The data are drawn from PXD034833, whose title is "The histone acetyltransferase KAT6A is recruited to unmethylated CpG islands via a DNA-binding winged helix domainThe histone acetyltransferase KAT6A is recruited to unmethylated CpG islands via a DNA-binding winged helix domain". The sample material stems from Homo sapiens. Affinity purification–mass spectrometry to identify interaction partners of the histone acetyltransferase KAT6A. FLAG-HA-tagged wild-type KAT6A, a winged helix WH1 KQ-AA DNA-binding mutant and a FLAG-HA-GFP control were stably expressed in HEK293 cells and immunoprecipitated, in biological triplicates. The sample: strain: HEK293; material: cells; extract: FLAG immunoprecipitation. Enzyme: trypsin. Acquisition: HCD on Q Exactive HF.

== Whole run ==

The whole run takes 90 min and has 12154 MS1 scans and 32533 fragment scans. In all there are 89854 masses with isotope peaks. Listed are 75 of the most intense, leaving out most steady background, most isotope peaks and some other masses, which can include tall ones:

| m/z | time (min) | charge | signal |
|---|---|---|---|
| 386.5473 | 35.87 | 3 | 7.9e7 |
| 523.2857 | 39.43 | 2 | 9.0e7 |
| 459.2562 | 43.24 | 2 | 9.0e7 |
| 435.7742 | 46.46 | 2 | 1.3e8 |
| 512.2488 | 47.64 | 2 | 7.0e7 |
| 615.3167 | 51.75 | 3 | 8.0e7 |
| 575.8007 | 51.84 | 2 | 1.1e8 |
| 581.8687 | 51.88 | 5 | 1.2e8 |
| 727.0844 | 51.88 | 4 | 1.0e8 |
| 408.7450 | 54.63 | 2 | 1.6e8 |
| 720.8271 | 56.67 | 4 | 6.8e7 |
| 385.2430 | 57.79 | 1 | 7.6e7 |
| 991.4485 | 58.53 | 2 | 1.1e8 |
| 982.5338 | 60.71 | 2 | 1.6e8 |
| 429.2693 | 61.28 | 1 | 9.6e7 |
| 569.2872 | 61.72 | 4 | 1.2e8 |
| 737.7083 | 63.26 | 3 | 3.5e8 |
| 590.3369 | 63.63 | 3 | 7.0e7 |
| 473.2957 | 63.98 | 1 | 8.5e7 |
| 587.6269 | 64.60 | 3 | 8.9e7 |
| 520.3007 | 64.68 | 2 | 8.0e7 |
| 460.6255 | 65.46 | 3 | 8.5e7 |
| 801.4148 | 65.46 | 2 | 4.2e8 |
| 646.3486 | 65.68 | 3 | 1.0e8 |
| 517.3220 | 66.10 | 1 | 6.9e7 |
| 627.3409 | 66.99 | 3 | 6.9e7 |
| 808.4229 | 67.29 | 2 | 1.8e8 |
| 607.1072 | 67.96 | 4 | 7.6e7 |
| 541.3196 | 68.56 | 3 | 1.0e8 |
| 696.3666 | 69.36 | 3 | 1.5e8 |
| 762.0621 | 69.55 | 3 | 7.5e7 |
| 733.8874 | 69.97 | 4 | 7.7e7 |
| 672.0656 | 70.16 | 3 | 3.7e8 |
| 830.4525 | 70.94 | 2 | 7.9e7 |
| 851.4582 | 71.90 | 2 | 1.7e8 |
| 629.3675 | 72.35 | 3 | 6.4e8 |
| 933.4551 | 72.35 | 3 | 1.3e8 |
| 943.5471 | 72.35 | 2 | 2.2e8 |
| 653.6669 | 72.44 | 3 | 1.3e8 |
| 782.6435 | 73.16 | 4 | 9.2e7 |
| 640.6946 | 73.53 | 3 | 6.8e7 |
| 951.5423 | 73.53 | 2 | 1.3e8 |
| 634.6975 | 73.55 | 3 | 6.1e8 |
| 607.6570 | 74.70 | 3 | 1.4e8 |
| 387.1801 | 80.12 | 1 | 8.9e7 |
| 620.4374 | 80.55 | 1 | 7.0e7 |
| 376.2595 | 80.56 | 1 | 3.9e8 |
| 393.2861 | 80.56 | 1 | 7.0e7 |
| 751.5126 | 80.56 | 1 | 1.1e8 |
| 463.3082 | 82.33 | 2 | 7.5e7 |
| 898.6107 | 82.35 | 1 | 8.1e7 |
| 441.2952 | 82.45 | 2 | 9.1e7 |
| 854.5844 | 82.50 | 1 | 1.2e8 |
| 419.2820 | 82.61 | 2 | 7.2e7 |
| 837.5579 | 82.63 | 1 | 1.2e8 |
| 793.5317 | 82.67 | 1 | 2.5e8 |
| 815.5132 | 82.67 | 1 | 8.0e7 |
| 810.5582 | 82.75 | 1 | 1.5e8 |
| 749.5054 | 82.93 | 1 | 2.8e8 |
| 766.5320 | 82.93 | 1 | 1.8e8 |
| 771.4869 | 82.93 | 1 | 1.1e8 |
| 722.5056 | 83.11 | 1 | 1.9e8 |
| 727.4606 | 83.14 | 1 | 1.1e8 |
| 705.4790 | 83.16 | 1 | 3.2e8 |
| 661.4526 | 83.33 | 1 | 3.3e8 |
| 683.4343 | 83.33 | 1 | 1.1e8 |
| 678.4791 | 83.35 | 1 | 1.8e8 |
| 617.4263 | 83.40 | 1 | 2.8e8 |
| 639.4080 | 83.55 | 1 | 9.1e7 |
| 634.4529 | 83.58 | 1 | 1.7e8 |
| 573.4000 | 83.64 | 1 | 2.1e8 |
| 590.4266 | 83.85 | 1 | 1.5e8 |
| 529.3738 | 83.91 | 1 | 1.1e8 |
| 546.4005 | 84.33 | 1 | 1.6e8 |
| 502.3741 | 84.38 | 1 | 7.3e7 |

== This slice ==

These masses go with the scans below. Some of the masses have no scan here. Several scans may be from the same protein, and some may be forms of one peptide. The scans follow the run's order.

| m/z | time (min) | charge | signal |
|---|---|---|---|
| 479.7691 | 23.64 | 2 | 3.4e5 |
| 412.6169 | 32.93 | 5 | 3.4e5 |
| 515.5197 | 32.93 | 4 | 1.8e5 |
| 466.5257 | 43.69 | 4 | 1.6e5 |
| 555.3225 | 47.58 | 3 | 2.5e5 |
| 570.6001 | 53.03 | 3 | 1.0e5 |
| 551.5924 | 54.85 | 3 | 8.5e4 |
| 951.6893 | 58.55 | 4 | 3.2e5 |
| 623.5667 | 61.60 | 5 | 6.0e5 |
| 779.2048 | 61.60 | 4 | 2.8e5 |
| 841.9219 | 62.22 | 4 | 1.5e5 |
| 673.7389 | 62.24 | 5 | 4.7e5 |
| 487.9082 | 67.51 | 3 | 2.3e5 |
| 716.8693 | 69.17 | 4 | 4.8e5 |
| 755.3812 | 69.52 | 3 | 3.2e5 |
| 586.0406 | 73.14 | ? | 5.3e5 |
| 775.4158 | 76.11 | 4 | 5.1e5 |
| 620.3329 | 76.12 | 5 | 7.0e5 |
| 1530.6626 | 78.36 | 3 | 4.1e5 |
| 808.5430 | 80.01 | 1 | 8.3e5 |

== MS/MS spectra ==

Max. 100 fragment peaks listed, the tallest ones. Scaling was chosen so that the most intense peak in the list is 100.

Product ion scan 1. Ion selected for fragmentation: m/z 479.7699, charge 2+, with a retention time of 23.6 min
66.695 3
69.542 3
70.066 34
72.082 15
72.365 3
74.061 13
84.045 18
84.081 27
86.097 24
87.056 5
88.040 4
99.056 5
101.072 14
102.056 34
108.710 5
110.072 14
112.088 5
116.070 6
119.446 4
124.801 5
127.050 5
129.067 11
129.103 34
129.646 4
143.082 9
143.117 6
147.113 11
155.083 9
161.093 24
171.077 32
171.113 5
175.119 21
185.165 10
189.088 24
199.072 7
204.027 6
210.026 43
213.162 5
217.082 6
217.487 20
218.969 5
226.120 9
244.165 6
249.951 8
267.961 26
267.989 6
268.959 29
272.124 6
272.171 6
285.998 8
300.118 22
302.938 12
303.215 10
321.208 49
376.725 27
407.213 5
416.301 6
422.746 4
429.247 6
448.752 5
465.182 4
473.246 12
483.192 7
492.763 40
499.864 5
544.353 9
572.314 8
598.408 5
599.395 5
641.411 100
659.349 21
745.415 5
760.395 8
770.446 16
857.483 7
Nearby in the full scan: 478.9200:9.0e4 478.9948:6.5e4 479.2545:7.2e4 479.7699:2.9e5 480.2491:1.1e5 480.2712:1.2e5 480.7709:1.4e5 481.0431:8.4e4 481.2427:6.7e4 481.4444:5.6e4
Leading candidate: TSEPQLKR
Conf.: almost certain, 99%
Also possible: none found
Interpreted peaks:
70.066  imm(P)
74.061  a1
84.045  imm(E-H2O)
84.081  imm(K-NH3)
86.097  imm(L/I)
101.072  imm(Q)
102.056  imm(E)
112.088  imm(R-NH3)
161.093  a2
171.077  b2-H2O
175.119  y1
189.088  b2
199.072  internal-SE-H2O
217.082  internal-SE
226.120  internal-PQ
300.118  b3-H2O
303.215  y2
321.208  y5++
376.725  y6-H2O++
416.301  y3
429.247  y7++
544.353  y4
641.411  y5
770.446  y6
857.483  y7

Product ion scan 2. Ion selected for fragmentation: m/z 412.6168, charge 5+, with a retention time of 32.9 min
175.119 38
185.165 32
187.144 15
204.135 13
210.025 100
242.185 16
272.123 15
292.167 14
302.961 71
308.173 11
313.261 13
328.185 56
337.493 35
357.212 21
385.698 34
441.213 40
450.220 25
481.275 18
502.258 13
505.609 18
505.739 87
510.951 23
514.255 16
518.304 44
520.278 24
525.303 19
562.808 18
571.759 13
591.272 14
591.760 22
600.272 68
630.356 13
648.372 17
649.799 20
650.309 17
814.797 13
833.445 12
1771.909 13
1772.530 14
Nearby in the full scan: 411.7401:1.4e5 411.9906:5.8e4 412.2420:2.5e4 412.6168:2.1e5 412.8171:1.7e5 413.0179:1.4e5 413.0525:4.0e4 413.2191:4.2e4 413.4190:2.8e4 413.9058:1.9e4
Leading candidate: LKDYKLVGDQEDHGSAKR
Conf.: almost certain, 99%
Also possible: none found
Interpreted peaks:
175.119  y1
242.185  b2
272.123  internal-VGD
292.167  internal-YK
328.185  y6++
357.212  b3
385.698  y7++
441.213  y8-H2O++
450.220  y8++
502.258  b4-H2O
505.739  y9-NH3++
514.255  y9++
518.304  y5
520.278  b4
571.759  y10++
591.272  y11-H2O++
591.760  y11-NH3++
600.272  y11++
630.356  b5-H2O
648.372  b5
649.799  y12++

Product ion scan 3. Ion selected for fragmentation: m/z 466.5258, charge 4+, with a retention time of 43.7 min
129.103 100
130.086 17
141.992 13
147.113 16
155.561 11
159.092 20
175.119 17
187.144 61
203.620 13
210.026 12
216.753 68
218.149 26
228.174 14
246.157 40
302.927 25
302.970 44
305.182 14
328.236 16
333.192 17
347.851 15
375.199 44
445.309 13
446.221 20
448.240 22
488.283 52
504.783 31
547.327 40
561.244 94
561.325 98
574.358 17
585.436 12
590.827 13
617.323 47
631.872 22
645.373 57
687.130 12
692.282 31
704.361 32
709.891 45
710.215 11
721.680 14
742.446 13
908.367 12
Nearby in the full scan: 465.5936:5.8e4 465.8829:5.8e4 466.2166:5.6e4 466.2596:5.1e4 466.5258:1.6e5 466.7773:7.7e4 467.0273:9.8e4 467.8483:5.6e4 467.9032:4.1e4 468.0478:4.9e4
Leading candidate: RPLQEDRLLPAEVKAK
Conf.: highly likely, 90%
Also possible: none found
Interpreted peaks:
129.103  y1-H2O
130.086  y1-NH3
147.113  y1
175.119  b3-H2O++
218.149  y2
328.236  y3-H2O
445.309  y4
448.240  b7++
504.783  b8++
561.325  b9++
574.358  y5
645.373  b11++
709.891  b12++
742.446  y7

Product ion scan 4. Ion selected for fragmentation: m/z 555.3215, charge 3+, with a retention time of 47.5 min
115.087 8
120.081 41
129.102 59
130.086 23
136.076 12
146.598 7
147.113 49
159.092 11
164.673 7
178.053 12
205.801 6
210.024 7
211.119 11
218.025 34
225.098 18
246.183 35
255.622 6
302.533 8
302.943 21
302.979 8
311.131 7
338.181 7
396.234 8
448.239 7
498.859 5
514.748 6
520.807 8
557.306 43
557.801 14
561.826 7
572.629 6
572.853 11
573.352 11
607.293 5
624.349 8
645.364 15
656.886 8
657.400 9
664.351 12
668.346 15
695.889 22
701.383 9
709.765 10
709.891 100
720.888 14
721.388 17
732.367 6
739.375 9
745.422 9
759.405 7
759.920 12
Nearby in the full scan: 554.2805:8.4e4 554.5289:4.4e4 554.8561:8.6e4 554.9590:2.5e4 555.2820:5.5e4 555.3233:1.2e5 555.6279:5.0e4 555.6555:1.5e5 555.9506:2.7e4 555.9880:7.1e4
Compared with scan 3, this peptide measures about 199.13 Da lighter. The peaks in common include scan 3's b7++, b11++, b12++ and y1. Moved by the same mass: scan 3's y4 to 246.183 (y2 here).
Leading candidate: RPLQEDRLLPAEVK
Conf.: highly likely, 90%
Also possible: none found
Interpreted peaks:
129.102  y1-H2O
130.086  y1-NH3
147.113  y1
246.183  y2
448.239  b7++
520.807  y9++
624.349  b5
645.364  b11++
701.383  b12-NH3++
709.891  b12++
739.375  b6
745.422  y13-H2O++

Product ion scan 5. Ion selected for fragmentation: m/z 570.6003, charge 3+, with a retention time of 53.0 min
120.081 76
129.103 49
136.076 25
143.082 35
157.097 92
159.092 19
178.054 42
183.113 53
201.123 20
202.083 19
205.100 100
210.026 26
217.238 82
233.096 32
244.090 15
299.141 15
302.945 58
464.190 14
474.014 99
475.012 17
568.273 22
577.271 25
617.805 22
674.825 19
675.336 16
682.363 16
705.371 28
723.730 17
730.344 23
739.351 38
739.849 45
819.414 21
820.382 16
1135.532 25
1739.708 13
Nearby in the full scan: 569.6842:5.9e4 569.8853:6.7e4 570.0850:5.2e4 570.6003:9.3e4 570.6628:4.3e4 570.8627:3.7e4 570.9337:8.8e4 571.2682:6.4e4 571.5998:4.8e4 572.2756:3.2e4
Leading candidate: TMENVDSLDKLEC(+57.02)R
Conf.: almost certain, 99%
Also possible: none found
Interpreted peaks:
205.100  a2
233.096  b2
464.190  y3
568.273  y9++
577.271  y4
617.805  y10++
674.825  y11++
705.371  y5
730.344  y12-H2O++
739.351  y12++
739.849  y12++ isotope
820.382  y6
1135.532  y9

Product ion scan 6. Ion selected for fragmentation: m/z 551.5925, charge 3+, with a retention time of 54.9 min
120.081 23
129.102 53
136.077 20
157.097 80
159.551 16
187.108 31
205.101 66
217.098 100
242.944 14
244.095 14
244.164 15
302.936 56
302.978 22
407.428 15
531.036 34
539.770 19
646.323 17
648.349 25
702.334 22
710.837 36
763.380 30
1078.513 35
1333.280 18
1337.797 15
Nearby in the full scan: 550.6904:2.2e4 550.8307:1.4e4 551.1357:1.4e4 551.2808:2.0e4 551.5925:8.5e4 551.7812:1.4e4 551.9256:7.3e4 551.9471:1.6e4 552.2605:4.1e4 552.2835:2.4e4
Against scan 5, this peptide measures about 57.02 Da lighter. Moved by the same mass, divided by the ion's charge: scan 5's y5 to 648.349, y9 to 1078.513, y9++ to 539.770, y11++ to 646.323, y12++ to 710.837.
Leading candidate: TMENVDSLDKLECR
Conf.: highly likely, 90%
Also possible: none found
Interpreted peaks:
205.101  a2
539.770  y9++
646.323  y11++
648.349  y5
702.334  y12-NH3++
710.837  y12++
763.380  y6
1078.513  y9

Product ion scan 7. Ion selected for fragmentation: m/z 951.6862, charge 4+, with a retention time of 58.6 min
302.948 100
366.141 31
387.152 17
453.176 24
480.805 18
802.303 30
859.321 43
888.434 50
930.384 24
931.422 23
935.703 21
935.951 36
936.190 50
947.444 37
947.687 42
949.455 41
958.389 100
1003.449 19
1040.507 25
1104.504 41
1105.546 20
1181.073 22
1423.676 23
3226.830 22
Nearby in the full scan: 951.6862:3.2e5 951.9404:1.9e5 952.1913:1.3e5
Leading candidate: (+42.01)-ADHSFSDGVPSDSVEAAKNASNTEKLTDQVM(+15.99)QNPR
Conf.: highly likely, 90%
Also possible: none found
Interpreted peaks:
366.141  b3
387.152  internal-PSDS
453.176  b4
802.303  b7
859.321  b8
888.434  y7
947.444  parent-NH3++++
947.687  parent-NH3++++ isotope
949.455  y26+++
958.389  b9
1003.449  y8
1040.507  y9-CH4SO
1104.504  y9
1181.073  y21++
1423.676  y26++

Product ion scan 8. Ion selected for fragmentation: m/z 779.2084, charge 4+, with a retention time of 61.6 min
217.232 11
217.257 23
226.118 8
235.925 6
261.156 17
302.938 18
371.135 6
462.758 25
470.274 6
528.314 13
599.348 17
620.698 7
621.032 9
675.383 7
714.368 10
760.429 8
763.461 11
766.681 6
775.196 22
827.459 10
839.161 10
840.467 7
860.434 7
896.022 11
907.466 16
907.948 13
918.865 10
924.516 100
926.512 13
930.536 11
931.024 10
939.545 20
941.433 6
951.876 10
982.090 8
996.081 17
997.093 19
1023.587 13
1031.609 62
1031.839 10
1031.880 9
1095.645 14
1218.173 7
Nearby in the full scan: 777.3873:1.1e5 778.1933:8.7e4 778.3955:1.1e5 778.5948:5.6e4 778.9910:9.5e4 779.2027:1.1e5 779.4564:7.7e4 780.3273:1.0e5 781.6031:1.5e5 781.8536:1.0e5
Leading candidate: KSSSLKEVVAGAPRPGLLSLAKPLDAPAVNK
Conf.: highly likely, 90%
Also possible: none found
Interpreted peaks:
226.118  internal-GAP
261.156  y2
462.758  y9++
528.314  y5
599.348  y6
620.698  y18+++
621.032  y18+++ isotope
714.368  y7
760.429  b7
827.459  y8
839.161  b25+++
896.022  b18++
918.865  b28+++
924.516  y9
930.536  b19-H2O++
931.024  b19-NH3++
939.545  b19++
951.876  b29+++
996.081  b20++
1031.609  b21++
1095.645  b22++

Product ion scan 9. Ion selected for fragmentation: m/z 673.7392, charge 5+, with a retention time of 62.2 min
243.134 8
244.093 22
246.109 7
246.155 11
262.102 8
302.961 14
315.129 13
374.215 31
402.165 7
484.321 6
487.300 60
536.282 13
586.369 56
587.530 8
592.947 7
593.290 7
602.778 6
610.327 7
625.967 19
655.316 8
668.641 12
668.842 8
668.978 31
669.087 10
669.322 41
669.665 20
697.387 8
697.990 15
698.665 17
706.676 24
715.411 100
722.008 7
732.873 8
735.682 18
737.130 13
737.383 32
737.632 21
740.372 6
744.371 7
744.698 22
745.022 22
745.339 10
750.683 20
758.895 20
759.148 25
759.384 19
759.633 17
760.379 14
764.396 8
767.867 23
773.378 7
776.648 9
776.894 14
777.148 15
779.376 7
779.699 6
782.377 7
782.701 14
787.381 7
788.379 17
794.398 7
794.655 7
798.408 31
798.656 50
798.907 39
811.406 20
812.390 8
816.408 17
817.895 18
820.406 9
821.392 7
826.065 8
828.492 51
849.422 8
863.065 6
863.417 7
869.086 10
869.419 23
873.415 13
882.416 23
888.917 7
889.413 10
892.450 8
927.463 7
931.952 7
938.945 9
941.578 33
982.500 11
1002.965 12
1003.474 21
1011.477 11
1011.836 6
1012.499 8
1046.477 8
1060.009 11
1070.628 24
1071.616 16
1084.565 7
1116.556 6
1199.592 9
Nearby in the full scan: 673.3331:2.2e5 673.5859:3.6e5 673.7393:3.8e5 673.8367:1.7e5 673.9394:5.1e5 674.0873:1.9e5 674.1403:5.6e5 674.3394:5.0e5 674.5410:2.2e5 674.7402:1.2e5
Leading candidate: SSSASPQEQDQDRRKDWGHVELLEVLQAR
Conf.: highly likely, 90%
Also possible: none found
Interpreted peaks:
244.093  b3-H2O
246.109  internal-SSA
246.155  y2
262.102  b3
315.129  b4-H2O
374.215  y3
402.165  b5-H2O
487.300  y4
586.369  y5
697.387  y6-H2O
715.411  y6
828.492  y7
941.578  y8
982.500  y24+++
1070.628  y9

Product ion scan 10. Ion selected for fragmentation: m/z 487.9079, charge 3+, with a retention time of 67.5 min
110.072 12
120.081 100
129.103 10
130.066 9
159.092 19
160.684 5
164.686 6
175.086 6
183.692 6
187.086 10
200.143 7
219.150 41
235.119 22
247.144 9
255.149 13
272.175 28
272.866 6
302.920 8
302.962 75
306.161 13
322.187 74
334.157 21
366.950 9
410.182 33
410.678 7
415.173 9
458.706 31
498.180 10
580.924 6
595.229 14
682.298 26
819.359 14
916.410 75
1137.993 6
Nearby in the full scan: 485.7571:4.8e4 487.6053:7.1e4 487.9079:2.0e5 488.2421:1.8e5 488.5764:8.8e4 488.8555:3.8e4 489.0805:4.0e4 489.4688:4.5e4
Leading candidate: VFWLPHNMDFR
Conf.: almost certain, 99%
Also possible: none found
Interpreted peaks:
110.072  imm(H)
120.081  imm(F)
159.092  imm(W)
219.150  a2
235.119  internal-PH
247.144  b2
306.161  internal-FW-CO
322.187  y2
334.157  internal-FW
410.182  y6++
458.706  y7++
498.180  internal-HNMD
595.229  internal-PHNMD
682.298  y5
819.359  y6
916.410  y7

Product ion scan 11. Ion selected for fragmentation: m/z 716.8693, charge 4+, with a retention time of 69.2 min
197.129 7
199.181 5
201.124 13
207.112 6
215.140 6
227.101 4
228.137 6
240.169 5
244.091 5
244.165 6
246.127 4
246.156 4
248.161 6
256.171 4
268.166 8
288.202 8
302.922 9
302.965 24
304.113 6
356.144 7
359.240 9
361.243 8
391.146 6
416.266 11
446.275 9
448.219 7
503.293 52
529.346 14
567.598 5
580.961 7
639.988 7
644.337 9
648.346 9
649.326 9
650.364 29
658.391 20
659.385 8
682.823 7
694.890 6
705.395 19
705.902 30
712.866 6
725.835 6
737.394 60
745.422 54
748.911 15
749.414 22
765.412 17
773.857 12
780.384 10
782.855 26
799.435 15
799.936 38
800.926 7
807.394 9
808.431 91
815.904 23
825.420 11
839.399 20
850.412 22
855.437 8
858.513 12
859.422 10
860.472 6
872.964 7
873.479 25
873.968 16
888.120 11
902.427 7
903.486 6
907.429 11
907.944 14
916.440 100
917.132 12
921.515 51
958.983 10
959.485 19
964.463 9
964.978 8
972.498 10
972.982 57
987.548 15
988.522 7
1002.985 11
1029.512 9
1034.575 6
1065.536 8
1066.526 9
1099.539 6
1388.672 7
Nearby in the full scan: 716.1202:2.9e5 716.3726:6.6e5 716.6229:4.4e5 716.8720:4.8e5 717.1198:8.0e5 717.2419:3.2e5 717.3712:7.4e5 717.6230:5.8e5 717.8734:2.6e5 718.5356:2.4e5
Leading candidate: ISTSDILSEKKLGEDEEELSELQLR picked at isotope +3
Conf.: highly likely, 90%
Also possible: none found
Interpreted peaks:
201.124  b2
288.202  y2
416.266  y3
529.346  y4
658.391  y5
745.422  y6
773.857  y13++
799.435  b8-H2O
858.513  y7
987.548  y8
1066.526  y18++

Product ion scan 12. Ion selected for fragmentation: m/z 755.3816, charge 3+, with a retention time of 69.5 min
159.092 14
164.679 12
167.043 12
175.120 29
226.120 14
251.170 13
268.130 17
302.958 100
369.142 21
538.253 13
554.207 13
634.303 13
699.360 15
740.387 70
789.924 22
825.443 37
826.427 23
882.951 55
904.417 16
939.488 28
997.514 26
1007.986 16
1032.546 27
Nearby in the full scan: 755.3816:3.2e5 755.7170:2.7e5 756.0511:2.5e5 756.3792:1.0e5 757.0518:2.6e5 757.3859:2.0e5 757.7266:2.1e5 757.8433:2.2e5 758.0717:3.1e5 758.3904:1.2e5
Leading candidate: EAADLDAVPMSLSYEELVRR
Conf.: highly likely, 90%
Also possible: none found
Interpreted peaks:
175.120  y1
369.142  b4-H2O
740.387  y12++
789.924  y13++
825.443  y14++
882.951  y15++
939.488  y16++
1032.546  y18++

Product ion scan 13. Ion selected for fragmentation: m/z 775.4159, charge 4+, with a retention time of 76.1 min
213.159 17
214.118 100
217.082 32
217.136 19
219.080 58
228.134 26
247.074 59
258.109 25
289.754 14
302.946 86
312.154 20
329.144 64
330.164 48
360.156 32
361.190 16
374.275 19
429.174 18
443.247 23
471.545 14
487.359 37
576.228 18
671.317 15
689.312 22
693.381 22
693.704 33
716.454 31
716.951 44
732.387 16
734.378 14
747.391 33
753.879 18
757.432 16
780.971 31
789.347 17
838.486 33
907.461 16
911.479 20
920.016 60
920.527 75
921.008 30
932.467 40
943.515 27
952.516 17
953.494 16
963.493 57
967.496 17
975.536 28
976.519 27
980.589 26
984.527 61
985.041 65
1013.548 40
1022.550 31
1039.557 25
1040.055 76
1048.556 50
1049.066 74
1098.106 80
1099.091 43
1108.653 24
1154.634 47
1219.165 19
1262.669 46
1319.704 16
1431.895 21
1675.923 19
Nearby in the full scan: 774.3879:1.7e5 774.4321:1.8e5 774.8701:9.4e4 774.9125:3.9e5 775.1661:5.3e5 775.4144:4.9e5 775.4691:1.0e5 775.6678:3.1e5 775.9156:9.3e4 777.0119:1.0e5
Leading candidate: NVDMLSELVQEYDEPILKHLQDIKVK picked at isotope +2
Conf.: almost certain, 99%
Also possible: none found
Interpreted peaks:
214.118  b2
312.154  internal-LSE-H2O
329.144  b3
330.164  internal-LSE
360.156  internal-DML
374.275  y3
443.247  internal-LSEL
487.359  y4
716.454  y12++
716.951  y12++ isotope
780.971  y13++
789.347  b7
838.486  y14++
920.016  y15++
975.536  y16-H2O++
980.589  y8
984.527  y16++
1039.557  y17-H2O++
1040.055  y17-NH3++
1048.556  y17++
1049.066  y17++ isotope
1098.106  y18++
1154.634  y19++
1219.165  y20++
1262.669  y21++
1431.895  y12

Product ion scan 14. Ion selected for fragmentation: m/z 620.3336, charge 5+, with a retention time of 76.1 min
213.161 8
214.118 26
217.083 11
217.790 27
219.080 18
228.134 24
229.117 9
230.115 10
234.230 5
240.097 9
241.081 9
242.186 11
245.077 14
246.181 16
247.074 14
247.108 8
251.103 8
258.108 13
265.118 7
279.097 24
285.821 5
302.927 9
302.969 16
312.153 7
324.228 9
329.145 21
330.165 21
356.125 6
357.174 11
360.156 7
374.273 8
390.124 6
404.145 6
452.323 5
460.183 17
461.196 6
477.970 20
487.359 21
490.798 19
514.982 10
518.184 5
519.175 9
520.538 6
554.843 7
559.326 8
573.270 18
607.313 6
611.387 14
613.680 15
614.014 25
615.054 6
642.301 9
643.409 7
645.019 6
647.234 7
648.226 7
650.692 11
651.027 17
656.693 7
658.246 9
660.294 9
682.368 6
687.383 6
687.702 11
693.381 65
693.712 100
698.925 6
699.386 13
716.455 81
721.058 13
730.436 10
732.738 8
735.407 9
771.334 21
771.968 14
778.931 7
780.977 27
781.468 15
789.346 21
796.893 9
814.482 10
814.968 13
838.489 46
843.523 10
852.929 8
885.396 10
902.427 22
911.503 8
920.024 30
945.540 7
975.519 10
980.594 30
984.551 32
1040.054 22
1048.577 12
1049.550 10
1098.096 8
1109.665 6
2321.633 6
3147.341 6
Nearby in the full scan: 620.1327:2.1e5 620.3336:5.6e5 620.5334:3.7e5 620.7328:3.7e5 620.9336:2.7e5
Leading candidate: NVDMLSELVQEYDEPILKHLQDIKVK picked at isotope +1
Conf.: almost certain, 99%
Also possible: none found
Interpreted peaks:
213.161  internal-LV
214.118  b2
217.083  internal-SE
219.080  internal-DM-CO
228.134  internal-VQ
229.117  internal-DI
230.115  internal-QE-CO
240.097  internal-QE-H2O
242.186  internal-LK
245.077  internal-DE
246.181  y2
247.074  internal-DM
251.103  internal-YD-CO
258.108  internal-QE
279.097  internal-YD
312.153  internal-LSE-H2O
324.228  internal-PIL
329.145  b3
330.165  internal-LSE
357.174  internal-VQE
360.156  internal-DML
374.273  y3
452.323  internal-PILK
460.183  b4
477.970  y12+++
487.359  y4
490.798  y8++
554.843  y9++
559.326  y14+++
573.270  b5
611.387  y10++
613.680  y15+++
614.014  y15+++ isotope
642.301  b6-H2O
656.693  y16+++
660.294  b6
699.386  y17+++
716.455  y12++
730.436  y6
771.334  b7-H2O
771.968  y13-H2O++
780.977  y13++
789.346  b7
838.489  y14++
843.523  y7
885.396  b8-NH3
902.427  b8
911.503  y15-NH3++
920.024  y15++
975.519  y16-H2O++
980.594  y8
984.551  y16++
1040.054  y17-NH3++
1048.577  y17++
1098.096  y18++

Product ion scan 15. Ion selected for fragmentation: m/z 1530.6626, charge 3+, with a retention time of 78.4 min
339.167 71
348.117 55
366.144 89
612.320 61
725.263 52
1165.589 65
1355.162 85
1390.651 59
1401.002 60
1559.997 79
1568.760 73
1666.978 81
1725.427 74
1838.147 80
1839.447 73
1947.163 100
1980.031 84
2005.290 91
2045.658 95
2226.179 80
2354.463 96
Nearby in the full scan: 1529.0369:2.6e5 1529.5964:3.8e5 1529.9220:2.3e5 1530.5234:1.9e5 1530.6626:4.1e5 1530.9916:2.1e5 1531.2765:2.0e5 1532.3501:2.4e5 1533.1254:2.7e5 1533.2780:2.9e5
Leading candidate: unidentified

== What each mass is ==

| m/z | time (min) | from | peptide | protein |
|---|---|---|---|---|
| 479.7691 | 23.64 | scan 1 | TSEPQLKR | C11orf98 |
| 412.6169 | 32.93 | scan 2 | LKDYKLVGDQEDHGSAKR | ZBTB24 |
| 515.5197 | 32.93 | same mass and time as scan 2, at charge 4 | LKDYKLVGDQEDHGSAKR | ZBTB24 |
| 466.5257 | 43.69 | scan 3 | RPLQEDRLLPAEVKAK | WIZ |
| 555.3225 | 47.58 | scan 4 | RPLQEDRLLPAEVK | WIZ |
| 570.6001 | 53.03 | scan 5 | TMENVDSLDKLEC(+57.02)R | SIN3A |
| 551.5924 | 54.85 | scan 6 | TMENVDSLDKLECR | SIN3A |
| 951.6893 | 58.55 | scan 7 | (+42.01)-ADHSFSDGVPSDSVEAAKNASNTEKLTDQVM(+15.99)QNPR | NAP1L4 |
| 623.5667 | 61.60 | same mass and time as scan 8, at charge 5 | KSSSLKEVVAGAPRPGLLSLAKPLDAPAVNK | WIZ |
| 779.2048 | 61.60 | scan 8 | KSSSLKEVVAGAPRPGLLSLAKPLDAPAVNK | WIZ |
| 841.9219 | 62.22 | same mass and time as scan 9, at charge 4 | SSSASPQEQDQDRRKDWGHVELLEVLQAR | POLRMT |
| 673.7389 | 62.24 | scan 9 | SSSASPQEQDQDRRKDWGHVELLEVLQAR | POLRMT |
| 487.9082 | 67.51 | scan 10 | VFWLPHNMDFR | POLRMT |
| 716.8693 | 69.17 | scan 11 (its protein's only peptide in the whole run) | ISTSDILSEKKLGEDEEELSELQLR picked at isotope +3 | ZFC3H1 (rests on one peptide) |
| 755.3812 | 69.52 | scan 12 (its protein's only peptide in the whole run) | EAADLDAVPMSLSYEELVRR | NCAPH2 (rests on one peptide) |
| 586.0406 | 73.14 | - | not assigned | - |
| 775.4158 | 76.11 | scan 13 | NVDMLSELVQEYDEPILKHLQDIKVK picked at isotope +2 | NAP1L4 |
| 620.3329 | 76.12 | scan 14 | NVDMLSELVQEYDEPILKHLQDIKVK picked at isotope +1 | NAP1L4 |
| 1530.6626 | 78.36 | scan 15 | not assigned | - |
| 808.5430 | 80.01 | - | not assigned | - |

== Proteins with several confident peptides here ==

- Scans 3, 4 and 8: 3 peptides of Protein Wiz (WIZ, O95785). These scans cover residues 934-964 and 1357-1372 of its 1651 residues.
- Scans 7, 13 and 14: 2 peptides of Nucleosome assembly protein 1-like 4 (NAP1L4, Q99733). These scans cover residues 2-36 and 169-194 of its 375 residues.
- Scans 9 and 10: 2 peptides of DNA-directed RNA polymerase, mitochondrial (POLRMT, O00411). These scans cover residues 41-69 and 793-803 of its 1230 residues.